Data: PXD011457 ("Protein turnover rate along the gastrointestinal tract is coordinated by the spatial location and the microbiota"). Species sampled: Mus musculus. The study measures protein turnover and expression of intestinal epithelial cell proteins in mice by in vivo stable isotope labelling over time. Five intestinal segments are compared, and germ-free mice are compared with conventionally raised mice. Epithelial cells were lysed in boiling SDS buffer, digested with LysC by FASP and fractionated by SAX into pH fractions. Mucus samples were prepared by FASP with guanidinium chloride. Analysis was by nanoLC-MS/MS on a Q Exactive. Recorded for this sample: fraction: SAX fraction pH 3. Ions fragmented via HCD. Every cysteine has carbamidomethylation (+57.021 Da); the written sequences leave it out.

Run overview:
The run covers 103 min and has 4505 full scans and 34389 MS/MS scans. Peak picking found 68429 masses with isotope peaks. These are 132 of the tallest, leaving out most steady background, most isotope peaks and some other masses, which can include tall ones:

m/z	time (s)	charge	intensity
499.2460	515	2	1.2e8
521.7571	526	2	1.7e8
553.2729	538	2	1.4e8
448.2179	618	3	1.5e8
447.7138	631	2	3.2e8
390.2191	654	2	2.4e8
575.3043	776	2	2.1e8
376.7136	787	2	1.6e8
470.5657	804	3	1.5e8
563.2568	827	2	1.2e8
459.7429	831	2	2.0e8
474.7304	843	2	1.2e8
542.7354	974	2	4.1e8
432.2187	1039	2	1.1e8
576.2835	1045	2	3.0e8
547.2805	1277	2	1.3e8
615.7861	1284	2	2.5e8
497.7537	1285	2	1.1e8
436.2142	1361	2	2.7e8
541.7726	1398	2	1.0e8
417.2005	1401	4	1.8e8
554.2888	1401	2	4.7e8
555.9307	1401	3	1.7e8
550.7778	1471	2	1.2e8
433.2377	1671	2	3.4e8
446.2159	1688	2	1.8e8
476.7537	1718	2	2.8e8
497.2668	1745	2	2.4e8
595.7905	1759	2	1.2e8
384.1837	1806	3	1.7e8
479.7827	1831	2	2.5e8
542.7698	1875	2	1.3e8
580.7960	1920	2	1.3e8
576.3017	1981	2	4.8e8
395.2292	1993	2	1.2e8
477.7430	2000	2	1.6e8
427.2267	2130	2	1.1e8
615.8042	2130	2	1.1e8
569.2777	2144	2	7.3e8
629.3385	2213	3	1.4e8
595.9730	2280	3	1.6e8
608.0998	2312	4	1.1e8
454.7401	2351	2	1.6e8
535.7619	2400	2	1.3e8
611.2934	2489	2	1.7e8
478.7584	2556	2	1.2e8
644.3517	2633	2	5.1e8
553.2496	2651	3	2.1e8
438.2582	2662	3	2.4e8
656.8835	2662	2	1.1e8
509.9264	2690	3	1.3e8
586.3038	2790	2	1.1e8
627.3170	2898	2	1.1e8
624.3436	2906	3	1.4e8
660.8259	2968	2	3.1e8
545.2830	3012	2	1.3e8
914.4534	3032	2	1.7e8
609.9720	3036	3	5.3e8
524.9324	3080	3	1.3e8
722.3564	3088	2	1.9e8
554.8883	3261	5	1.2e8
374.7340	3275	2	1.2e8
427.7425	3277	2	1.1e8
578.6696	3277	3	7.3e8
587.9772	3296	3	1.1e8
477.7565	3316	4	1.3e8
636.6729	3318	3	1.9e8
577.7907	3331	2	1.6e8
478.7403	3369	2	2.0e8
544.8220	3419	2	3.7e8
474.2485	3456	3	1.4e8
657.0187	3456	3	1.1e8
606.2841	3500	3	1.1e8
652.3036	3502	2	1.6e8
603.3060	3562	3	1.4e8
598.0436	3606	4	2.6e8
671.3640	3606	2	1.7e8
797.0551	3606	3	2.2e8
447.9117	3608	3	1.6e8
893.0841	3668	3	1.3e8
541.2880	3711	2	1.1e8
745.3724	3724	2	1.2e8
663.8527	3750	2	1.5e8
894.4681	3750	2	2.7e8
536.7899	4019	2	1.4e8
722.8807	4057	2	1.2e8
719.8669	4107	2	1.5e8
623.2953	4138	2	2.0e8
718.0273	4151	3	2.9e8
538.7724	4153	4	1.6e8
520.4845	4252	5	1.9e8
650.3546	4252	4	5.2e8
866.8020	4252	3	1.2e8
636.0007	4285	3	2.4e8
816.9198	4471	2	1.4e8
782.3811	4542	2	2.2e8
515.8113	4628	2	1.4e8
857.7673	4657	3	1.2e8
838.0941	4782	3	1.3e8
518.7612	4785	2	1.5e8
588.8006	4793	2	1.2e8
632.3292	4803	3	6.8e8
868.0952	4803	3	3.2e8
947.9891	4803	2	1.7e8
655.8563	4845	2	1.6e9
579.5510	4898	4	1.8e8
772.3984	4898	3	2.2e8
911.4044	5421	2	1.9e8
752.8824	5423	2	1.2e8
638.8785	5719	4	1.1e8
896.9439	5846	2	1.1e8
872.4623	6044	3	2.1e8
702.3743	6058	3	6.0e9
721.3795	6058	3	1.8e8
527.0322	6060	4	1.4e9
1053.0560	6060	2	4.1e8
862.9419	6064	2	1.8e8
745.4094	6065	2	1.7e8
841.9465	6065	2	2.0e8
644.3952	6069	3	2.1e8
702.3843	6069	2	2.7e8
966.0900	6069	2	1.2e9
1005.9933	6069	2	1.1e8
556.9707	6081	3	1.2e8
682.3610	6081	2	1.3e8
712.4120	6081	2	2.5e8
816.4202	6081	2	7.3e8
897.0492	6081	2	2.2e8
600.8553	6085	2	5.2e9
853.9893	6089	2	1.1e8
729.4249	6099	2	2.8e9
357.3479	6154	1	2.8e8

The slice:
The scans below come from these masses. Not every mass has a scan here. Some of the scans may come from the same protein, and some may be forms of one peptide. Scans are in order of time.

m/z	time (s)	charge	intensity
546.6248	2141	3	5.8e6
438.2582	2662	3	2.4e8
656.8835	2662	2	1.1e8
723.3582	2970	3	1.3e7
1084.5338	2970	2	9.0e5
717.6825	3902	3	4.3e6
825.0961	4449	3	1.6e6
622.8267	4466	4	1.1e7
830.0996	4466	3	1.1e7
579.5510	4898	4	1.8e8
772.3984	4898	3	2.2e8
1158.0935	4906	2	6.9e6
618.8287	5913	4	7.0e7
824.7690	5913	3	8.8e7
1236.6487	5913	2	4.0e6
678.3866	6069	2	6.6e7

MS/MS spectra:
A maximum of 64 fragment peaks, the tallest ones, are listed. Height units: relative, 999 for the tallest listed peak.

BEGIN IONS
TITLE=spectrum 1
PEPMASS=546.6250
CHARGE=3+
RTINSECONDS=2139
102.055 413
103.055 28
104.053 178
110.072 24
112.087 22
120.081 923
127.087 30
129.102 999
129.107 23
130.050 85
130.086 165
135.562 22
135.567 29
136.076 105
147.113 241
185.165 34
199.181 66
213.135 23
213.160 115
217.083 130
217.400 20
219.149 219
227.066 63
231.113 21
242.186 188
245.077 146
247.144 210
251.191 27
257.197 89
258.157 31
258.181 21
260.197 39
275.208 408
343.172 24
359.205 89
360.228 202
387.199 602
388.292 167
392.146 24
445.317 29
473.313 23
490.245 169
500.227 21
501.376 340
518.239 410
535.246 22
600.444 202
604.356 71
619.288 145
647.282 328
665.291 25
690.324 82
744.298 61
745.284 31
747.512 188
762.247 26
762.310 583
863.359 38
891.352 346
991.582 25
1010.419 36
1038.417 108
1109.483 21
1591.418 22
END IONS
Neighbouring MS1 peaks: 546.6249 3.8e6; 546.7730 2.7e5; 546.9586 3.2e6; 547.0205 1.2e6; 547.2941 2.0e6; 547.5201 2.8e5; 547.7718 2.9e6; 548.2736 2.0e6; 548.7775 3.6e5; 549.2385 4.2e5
Labelled peaks:
y1: 147.11
y2: 275.21
y3: 388.29
y4: 501.38
y4(2+): 251.19
y5: 600.44
y6: 747.51
y8: 991.58
b2: 258.16
b3: 387.20
b4: 518.24
b5: 647.28
b6: 762.31
b7: 891.35
b8: 1038.42
y1-H2O: 129.10
y1-NH3: 130.09
y2-H2O: 257.20
y2-NH3: 258.18
b4-H2O: 500.23
b6-H2O: 744.30
b6-NH3: 745.28
a3: 359.21
a4: 490.25
a5: 619.29
a7: 863.36
a8: 1010.42
int VL-CO: 185.17
int VL: 213.16
int EN[Deamidated]-CO: 217.08
int FV-CO: 219.15
int EN[Deamidated]-H2O: 227.07
int IK: 242.19
int EN[Deamidated]: 245.08
int FV: 247.14
int FVL: 360.23
int N[Deamidated]EF: 392.15
int FVLI: 473.31
imm(E): 102.06
imm(M): 104.05
imm(R-NH3): 112.09
imm(F): 120.08
Proposed peptide: RTEMEN[Deamidated]EFVLIKK
Confidence: confident
From: Keratin, type II cytoskeletal 8 (Krt8, P11679) (or a close relative)

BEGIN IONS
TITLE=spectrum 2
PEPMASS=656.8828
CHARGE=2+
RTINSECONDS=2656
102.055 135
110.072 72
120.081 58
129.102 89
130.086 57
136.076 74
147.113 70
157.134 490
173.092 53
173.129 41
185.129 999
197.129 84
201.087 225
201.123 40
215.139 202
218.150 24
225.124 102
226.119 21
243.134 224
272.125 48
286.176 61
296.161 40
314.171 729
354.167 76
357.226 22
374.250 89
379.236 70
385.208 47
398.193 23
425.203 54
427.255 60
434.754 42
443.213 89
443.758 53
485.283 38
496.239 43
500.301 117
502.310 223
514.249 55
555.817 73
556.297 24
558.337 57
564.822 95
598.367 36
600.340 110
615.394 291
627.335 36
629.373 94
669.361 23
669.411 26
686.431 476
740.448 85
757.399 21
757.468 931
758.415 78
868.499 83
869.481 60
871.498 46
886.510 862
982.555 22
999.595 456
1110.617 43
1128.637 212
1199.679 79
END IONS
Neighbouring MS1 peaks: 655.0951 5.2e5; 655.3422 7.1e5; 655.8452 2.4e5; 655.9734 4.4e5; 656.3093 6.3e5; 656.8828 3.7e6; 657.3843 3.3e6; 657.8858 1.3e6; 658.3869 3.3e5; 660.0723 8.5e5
Labelled peaks:
y1: 147.11
y2: 218.15
y3: 374.25
y4: 502.31
y5: 615.39
y6: 686.43
y7: 757.47
y7(2+): 379.24
y8: 886.51
y8(2+): 443.76
y9: 999.60
y9(2+): 500.30
y10: 1128.64
y10(2+): 564.82
y11: 1199.68
y11(2+): 600.34
b2: 185.13
b3: 314.17
b4: 427.26
b5: 556.30
b6: 627.34
y1-H2O: 129.10
y1-NH3: 130.09
y2-NH3: 201.12
y3-NH3: 357.23
y4-NH3: 485.28
y5-NH3: 598.37
y6-NH3: 669.41
y7-NH3: 740.45
y8-H2O: 868.50
y8-NH3: 869.48
y8-H2O(2+): 434.75
y10-H2O: 1110.62
y10-H2O(2+): 555.82
b3-H2O: 296.16
a2: 157.13
a3: 286.18
int AE-CO: 173.09
int AE: 201.09
int EL-CO: 215.14
int EL-H2O: 225.12
int EL: 243.13
int EAA: 272.13
int LEAA: 385.21
int AELE: 443.21
imm(E): 102.06
Proposed peptide: LAELEAALQRAK
Confidence: confident
From: Keratin, type II cytoskeletal 8 (Krt8, P11679) (or a close relative)

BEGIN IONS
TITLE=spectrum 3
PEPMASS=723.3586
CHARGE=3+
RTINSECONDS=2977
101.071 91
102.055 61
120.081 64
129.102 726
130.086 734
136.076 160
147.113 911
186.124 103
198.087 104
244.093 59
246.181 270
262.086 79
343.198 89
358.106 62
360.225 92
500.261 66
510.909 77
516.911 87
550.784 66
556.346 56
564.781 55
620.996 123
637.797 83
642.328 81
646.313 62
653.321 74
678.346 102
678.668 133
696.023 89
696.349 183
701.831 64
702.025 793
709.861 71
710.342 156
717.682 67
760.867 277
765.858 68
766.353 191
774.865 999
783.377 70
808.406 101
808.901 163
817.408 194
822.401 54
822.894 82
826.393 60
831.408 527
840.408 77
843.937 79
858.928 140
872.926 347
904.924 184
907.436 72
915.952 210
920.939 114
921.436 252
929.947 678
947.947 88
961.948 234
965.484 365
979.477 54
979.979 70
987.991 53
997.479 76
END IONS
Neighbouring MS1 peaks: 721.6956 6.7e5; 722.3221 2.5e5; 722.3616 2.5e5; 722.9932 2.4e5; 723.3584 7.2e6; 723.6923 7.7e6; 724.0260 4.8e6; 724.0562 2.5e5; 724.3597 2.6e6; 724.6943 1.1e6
Labelled peaks:
y1: 147.11
y2: 246.18
y3: 360.23
y15(3+): 642.33
b2: 244.09
b8(2+): 500.26
b9(2+): 564.78
b10(2+): 646.31
b11(2+): 710.34
b12(2+): 774.87
b13(2+): 831.41
b14(2+): 904.92
b15(2+): 961.95
y1-H2O: 129.10
y1-NH3: 130.09
y3-NH3: 343.20
y5-CH4SO: 556.35
b3-NH3: 358.11
b7-NH3: 826.39
b10-NH3(2+): 637.80
b11-NH3(2+): 701.83
b12-H2O(2+): 765.86
b12-NH3(2+): 766.35
b13-H2O(2+): 822.40
b13-NH3(2+): 822.89
a1: 101.07
prec-CH4SO(3+): 702.03
prec-NH3(3+): 717.68
int M[Oxidation]N: 262.09
imm(E): 102.06
imm(Y): 136.08
Proposed peptide: QDMARQLREYQELM[Oxidation]NVK
Confidence: confident
From: Keratin, type II cytoskeletal 8 (Krt8, P11679) (or a close relative)

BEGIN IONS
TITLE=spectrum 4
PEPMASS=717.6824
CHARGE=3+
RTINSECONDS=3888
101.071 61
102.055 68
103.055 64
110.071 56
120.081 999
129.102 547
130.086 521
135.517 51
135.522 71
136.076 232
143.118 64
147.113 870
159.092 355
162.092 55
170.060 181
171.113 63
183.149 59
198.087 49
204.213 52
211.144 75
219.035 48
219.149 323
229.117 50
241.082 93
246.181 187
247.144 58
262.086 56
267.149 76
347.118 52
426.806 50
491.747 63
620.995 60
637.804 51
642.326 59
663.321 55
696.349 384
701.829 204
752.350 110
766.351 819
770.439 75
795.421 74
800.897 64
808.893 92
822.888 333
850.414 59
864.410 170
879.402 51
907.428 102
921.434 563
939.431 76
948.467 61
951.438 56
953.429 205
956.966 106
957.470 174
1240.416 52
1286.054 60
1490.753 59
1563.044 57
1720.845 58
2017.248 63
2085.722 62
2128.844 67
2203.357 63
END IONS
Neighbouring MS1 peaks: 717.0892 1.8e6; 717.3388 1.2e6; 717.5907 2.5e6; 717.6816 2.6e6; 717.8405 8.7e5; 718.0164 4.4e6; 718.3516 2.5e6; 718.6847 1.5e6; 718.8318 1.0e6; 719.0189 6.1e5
Against scan 3, the neutral mass is about 17.03 Da lighter. The peaks in common include that scan's y1, y2 and y15(3+). Moved by the same mass, divided by the ion's charge: that scan's b8(2+) to 491.75, b10(2+) to 637.80, b11(2+) to 701.83, b12(2+) to 766.35, b13(2+) to 822.89.
Labelled peaks:
y1: 147.11
y2: 246.18
y10(2+): 663.32
y15(3+): 642.33
b8(2+): 491.75
b10(2+): 637.80
b11(2+): 701.83
b12(2+): 766.35
b13(2+): 822.89
b15(2+): 953.43
y1-H2O: 129.10
y1-NH3: 130.09
prec-CH4SO(3+): 696.35
imm(Q): 101.07
imm(E): 102.06
imm(Y): 136.08
Proposed peptide: [Gln->pyro-Glu]-QDMARQLREYQELM[Oxidation]NVK
Confidence: confident
From: Keratin, type II cytoskeletal 8 (Krt8, P11679) (or a close relative)

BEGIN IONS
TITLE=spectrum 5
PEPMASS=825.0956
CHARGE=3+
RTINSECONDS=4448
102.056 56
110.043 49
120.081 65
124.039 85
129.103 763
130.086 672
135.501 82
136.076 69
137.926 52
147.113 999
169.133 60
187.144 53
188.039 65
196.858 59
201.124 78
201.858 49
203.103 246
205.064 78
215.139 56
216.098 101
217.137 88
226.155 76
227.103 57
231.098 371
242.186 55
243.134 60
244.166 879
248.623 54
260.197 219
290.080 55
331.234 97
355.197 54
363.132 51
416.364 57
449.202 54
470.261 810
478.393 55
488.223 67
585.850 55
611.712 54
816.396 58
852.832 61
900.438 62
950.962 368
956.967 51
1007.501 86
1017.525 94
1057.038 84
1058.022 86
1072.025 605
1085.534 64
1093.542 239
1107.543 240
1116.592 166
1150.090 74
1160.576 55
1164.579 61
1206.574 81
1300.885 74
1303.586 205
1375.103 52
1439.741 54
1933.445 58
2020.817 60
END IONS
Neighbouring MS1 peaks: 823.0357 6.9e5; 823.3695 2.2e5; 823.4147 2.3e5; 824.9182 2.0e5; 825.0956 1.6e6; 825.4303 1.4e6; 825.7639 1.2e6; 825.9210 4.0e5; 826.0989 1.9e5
Labelled peaks:
y1: 147.11
y2: 260.20
y3: 331.23
y10(2+): 585.85
b2: 231.10
b11: 1303.59
b16(2+): 950.96
b17(2+): 1007.50
b18(2+): 1072.03
b19(2+): 1107.54
y1-H2O: 129.10
y1-NH3: 130.09
y2-H2O: 242.19
y18-NH3(2+): 1057.04
a2: 203.10
int IS: 201.12
int EI-CO: 215.14
int EI: 243.13
imm(E): 102.06
Proposed peptide: TEISEMNRNIN[Deamidated]RLQAEIEALK
Confidence: leaning
Alternative assignments: TEISEMN[Deamidated]RNINRLQAEIEALK (doubtful); TEISEMNRN[Deamidated]INRLQAEIEALK (doubtful)
The peaks do not settle the modification site.
From: Keratin, type II cytoskeletal 8 (Krt8, P11679) (or a close relative)

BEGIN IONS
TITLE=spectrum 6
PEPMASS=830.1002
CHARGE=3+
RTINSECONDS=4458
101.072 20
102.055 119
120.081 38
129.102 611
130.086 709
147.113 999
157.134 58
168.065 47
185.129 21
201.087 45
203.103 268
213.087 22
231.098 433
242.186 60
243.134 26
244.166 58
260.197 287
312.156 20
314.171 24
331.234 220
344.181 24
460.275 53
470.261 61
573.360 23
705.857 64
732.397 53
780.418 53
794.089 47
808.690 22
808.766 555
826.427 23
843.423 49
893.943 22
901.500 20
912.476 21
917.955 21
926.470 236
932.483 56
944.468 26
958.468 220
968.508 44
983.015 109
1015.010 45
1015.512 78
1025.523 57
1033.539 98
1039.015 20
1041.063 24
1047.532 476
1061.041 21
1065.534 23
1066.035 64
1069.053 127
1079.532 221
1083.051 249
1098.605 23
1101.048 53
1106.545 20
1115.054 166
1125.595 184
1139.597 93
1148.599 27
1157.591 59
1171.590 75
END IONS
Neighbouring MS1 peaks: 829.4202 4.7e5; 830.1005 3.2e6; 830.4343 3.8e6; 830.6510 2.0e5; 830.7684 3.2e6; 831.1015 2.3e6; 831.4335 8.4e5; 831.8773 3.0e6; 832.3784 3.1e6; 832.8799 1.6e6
Labelled peaks:
y1: 147.11
y2: 260.20
y3: 331.23
y4: 460.28
y5: 573.36
y8: 901.50
b2: 231.10
b3: 344.18
b15(2+): 893.94
b16(2+): 958.47
b17(2+): 1015.01
b18(2+): 1079.53
b19(2+): 1115.05
b20(2+): 1171.59
y1-H2O: 129.10
y1-NH3: 130.09
y2-H2O: 242.19
b2-H2O: 213.09
b19-NH3(2+): 1106.55
a2: 203.10
prec-CH4SO(3+): 808.77
int AL-CO: 157.13
int AL: 185.13
int AE: 201.09
int EI: 243.13
int AEI: 314.17
imm(Q): 101.07
imm(E): 102.06
b17(2+) M+1: 1015.51
Proposed peptide: TEISEM[Oxidation]NRNINRLQAEIEALK
Confidence: fairly confident
From: Keratin, type II cytoskeletal 8 (Krt8, P11679) (or a close relative)

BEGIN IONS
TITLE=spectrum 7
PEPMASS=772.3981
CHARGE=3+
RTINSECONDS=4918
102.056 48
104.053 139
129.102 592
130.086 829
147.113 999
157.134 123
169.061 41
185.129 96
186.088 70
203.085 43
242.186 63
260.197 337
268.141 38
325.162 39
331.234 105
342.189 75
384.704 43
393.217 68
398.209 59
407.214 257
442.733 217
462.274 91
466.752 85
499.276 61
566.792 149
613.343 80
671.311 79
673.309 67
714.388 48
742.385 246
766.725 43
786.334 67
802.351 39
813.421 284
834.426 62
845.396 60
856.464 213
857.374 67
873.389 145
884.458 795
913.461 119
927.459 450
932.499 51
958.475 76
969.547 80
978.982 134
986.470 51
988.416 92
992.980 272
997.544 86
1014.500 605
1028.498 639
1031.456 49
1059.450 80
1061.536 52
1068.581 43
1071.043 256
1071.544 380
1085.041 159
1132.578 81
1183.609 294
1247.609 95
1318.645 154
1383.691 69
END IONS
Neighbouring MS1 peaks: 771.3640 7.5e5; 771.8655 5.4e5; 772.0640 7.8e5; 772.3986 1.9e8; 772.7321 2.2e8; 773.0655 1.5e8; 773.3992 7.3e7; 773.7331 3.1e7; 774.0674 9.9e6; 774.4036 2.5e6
Labelled peaks:
y1: 147.11
y2: 260.20
y3: 331.23
y4: 462.27
y8: 932.50
y8(2+): 466.75
y9: 1061.54
y10: 1132.58
y10(2+): 566.79
y11: 1247.61
y12: 1318.65
b2: 186.09
b3: 342.19
b6: 613.34
b7: 742.39
b8: 813.42
b8(2+): 407.21
b9: 884.46
b9(2+): 442.73
b10: 997.54
b10(2+): 499.28
b11: 1068.58
b12: 1183.61
b14: 1383.69
b16(2+): 834.43
b18(2+): 927.46
b19(2+): 992.98
b20(2+): 1028.50
b21(2+): 1085.04
y1-H2O: 129.10
y1-NH3: 130.09
y2-H2O: 242.19
y19-NH3(2+): 978.98
b2-NH3: 169.06
b3-NH3: 325.16
b8-H2O(2+): 398.21
a7: 714.39
a9: 856.46
a10: 969.55
prec-NH3(3+): 766.73
int AI-CO: 157.13
int AI: 185.13
int MA: 203.09
imm(E): 102.06
imm(M): 104.05
Proposed peptide: GQRASLEAAIADAEQRGEMAIK
Confidence: confident
From: Keratin, type II cytoskeletal 8 (Krt8, P11679) (or a close relative)

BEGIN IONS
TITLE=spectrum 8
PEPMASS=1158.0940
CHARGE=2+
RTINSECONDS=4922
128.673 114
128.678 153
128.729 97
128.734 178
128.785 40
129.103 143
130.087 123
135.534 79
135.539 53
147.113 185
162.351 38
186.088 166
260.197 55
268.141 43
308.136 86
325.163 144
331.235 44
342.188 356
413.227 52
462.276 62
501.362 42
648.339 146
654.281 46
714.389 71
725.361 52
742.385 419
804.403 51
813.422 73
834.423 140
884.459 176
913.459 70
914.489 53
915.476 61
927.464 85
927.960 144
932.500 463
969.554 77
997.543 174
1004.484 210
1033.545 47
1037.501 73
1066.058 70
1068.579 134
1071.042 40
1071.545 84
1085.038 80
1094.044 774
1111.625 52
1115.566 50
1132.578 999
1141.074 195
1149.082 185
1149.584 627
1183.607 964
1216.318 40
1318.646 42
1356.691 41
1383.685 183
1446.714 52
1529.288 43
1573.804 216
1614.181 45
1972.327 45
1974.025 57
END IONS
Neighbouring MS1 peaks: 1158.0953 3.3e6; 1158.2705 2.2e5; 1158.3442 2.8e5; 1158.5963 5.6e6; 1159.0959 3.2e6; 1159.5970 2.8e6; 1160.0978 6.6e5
Same neutral mass as scan 7, at another charge and at about the same time. Shared peaks include scan 7's b21(2+), y1, y2, y3, y4, y8, y10 and y12.
Labelled peaks:
y1: 147.11
y2: 260.20
y3: 331.24
y4: 462.28
y6: 648.34
y8: 932.50
y10: 1132.58
y12: 1318.65
y15: 1573.80
b2: 186.09
b3: 342.19
b4: 413.23
b7: 742.39
b8: 813.42
b9: 884.46
b10: 997.54
b11: 1068.58
b12: 1183.61
b14: 1383.69
b16(2+): 834.42
b18(2+): 927.46
b21(2+): 1085.04
y1-H2O: 129.10
y1-NH3: 130.09
y8-H2O: 914.49
y8-NH3: 915.48
b3-NH3: 325.16
b7-NH3: 725.36
a7: 714.39
a10: 969.55
prec-H2O(2+): 1149.08
prec-NH3(2+): 1149.58
b18(2+) M+1: 927.96
Proposed peptide: GQRASLEAAIADAEQRGEMAIK
Confidence: confident
From: Keratin, type II cytoskeletal 8 (Krt8, P11679) (or a close relative)

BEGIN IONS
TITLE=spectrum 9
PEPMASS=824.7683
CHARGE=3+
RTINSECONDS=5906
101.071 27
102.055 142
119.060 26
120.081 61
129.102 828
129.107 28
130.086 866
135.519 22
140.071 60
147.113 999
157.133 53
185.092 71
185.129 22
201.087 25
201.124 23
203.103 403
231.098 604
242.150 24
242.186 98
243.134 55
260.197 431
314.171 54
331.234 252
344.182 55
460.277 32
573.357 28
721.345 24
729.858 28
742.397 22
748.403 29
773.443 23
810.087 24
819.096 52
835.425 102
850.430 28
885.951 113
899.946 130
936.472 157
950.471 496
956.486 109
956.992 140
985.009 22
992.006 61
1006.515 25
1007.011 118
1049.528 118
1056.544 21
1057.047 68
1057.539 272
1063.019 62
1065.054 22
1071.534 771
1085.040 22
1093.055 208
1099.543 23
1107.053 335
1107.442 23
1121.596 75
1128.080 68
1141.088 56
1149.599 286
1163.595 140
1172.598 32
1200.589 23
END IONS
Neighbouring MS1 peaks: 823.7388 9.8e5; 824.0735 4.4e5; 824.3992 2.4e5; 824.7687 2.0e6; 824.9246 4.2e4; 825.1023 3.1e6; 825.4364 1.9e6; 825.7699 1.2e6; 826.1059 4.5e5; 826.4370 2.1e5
Compared with scan 6, the neutral mass is about 16.00 Da lighter. The peaks in common include that scan's b2, b3, y1, y2, y3, y4 and y5. Shifted by that mass, divided by the ion's charge: scan 6's b15(2+) to 885.95, b16(2+) to 950.47, b17(2+) to 1007.01, b18(2+) to 1071.53, b19(2+) to 1107.05.
Labelled peaks:
y1: 147.11
y2: 260.20
y3: 331.23
y4: 460.28
y5: 573.36
y7: 773.44
y18(2+): 1065.05
y19(2+): 1121.60
b2: 231.10
b3: 344.18
b12(2+): 729.86
b14(2+): 850.43
b15(2+): 885.95
b16(2+): 950.47
b17(2+): 1007.01
b18(2+): 1071.53
b19(2+): 1107.05
b20(2+): 1163.60
y1-H2O: 129.10
y1-NH3: 130.09
y2-H2O: 242.19
y18-NH3(2+): 1056.54
b12-NH3(2+): 721.35
b18-NH3(2+): 1063.02
a2: 203.10
prec-NH3(3+): 819.10
int AL-CO: 157.13
int AL: 185.13
int AE: 201.09
int IS: 201.12
int LQ: 242.15
int EI: 243.13
int AEI: 314.17
imm(Q): 101.07
imm(E): 102.06
Proposed peptide: TEISEMNRNINRLQAEIEALK
Confidence: confident
From: Keratin, type II cytoskeletal 8 (Krt8, P11679) (or a close relative)

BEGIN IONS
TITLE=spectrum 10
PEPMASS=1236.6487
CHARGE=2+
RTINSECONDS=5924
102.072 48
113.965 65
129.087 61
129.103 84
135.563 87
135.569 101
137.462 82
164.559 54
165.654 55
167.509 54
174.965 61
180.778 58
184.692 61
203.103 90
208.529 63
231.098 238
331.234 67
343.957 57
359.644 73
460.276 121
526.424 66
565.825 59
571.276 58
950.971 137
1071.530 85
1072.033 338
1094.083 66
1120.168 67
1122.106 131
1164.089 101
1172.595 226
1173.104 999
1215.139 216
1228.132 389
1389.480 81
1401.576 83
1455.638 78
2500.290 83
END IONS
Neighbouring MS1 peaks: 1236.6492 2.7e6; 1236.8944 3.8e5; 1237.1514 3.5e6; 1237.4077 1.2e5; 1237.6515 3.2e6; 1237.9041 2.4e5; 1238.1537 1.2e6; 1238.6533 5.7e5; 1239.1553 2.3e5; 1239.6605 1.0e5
Same neutral mass as scan 9, at another charge and at about the same time. The peaks in common include scan 9's b2, b18(2+), y3 and y4.
Labelled peaks:
y3: 331.23
y4: 460.28
b2: 231.10
b18(2+): 1071.53
y1-H2O: 129.10
a2: 203.10
prec-NH3(2+): 1228.13
Proposed peptide: TEISEMNRNINRLQAEIEALK
Confidence: tentative
From: Keratin, type II cytoskeletal 8 (Krt8, P11679) (or a close relative), if the peptide is right

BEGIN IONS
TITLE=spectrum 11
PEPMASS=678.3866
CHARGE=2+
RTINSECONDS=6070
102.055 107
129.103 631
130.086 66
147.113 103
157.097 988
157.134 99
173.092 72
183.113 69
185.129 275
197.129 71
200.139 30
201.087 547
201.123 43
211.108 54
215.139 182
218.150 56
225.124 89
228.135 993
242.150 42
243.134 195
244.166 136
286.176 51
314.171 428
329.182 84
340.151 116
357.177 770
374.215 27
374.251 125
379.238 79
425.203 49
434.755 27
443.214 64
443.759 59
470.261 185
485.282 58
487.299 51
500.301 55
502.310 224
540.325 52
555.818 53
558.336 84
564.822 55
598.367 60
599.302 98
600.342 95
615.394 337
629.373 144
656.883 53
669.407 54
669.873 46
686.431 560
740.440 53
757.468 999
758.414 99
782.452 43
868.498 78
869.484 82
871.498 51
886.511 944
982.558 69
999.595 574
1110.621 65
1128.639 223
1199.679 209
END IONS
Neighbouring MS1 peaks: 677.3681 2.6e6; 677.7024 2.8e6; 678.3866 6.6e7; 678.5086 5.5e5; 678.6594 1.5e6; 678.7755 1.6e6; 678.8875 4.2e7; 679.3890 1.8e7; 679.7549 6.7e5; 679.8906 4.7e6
Against scan 2, the neutral mass is about 43.01 Da heavier. Recurring here: scan 2's y8, y8(2+), y9, y9(2+), y10, y10(2+), y11 and y11(2+). Shifted by that mass: that scan's b2 to 228.14, b3 to 357.18, b4 to 470.26, b5 to 599.30.
Labelled peaks:
y1: 147.11
y2: 218.15
y3: 374.25
y4: 502.31
y5: 615.39
y6: 686.43
y7: 757.47
y7(2+): 379.24
y8: 886.51
y8(2+): 443.76
y9: 999.60
y9(2+): 500.30
y10: 1128.64
y10(2+): 564.82
y11: 1199.68
y11(2+): 600.34
b1: 157.10
b2: 228.14
b3: 357.18
b4: 470.26
b5: 599.30
y1-NH3: 130.09
y2-NH3: 201.12
y4-NH3: 485.28
y5-NH3: 598.37
y6-NH3: 669.41
y7-NH3: 740.44
y8-H2O: 868.50
y8-NH3: 869.48
y8-H2O(2+): 434.76
y10-H2O: 1110.62
y10-H2O(2+): 555.82
a1: 129.10
a2: 200.14
a3: 329.18
prec-NH3(2+): 669.87
int AL-CO: 157.13
int AE-CO: 173.09
int AL: 185.13
int AE: 201.09
int EL-CO: 215.14
int EL-H2O: 225.12
int LQ: 242.15
int EL: 243.13
int AEL: 314.17
int AELE: 443.21
imm(E): 102.06
Proposed peptide: [Carbamyl]-LAELEAALQRAK
Confidence: fairly confident
From: Keratin, type II cytoskeletal 8 (Krt8, P11679) (or a close relative)

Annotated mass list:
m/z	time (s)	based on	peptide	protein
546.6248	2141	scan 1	RTEMEN[Deamidated]EFVLIKK	Krt8 (or a close relative)
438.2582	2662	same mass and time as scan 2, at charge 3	LAELEAALQRAK	Krt8 (or a close relative)
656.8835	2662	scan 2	LAELEAALQRAK	Krt8 (or a close relative)
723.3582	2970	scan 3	QDMARQLREYQELM[Oxidation]NVK	Krt8 (or a close relative)
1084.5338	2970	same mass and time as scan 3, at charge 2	QDMARQLREYQELM[Oxidation]NVK	Krt8 (or a close relative)
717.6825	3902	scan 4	[Gln->pyro-Glu]-QDMARQLREYQELM[Oxidation]NVK	Krt8 (or a close relative)
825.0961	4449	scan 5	TEISEMNRNIN[Deamidated]RLQAEIEALK (site uncertain)	Krt8 (or a close relative)
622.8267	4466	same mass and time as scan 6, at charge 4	TEISEM[Oxidation]NRNINRLQAEIEALK	Krt8 (or a close relative)
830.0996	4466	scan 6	TEISEM[Oxidation]NRNINRLQAEIEALK	Krt8 (or a close relative)
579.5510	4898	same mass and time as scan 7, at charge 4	GQRASLEAAIADAEQRGEMAIK	Krt8 (or a close relative)
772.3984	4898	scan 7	GQRASLEAAIADAEQRGEMAIK	Krt8 (or a close relative)
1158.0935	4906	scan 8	GQRASLEAAIADAEQRGEMAIK	Krt8 (or a close relative)
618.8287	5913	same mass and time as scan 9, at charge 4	TEISEMNRNINRLQAEIEALK	Krt8 (or a close relative)
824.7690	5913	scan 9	TEISEMNRNINRLQAEIEALK	Krt8 (or a close relative)
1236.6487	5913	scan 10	TEISEMNRNINRLQAEIEALK (uncertain)	Krt8 (or a close relative), if the peptide is right
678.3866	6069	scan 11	[Carbamyl]-LAELEAALQRAK	Krt8 (or a close relative)

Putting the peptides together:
- Scans 1, 2, 3, 4, 5, 6, 7, 8, 9 and 11: 5 peptides of Keratin, type II cytoskeletal 8 (Krt8, P11679). These scans cover residues 192-204, 311-353 and 359-387 of its 490 residues. 1 of the peptides could also come from a close relative. Scan 10 may belong here too.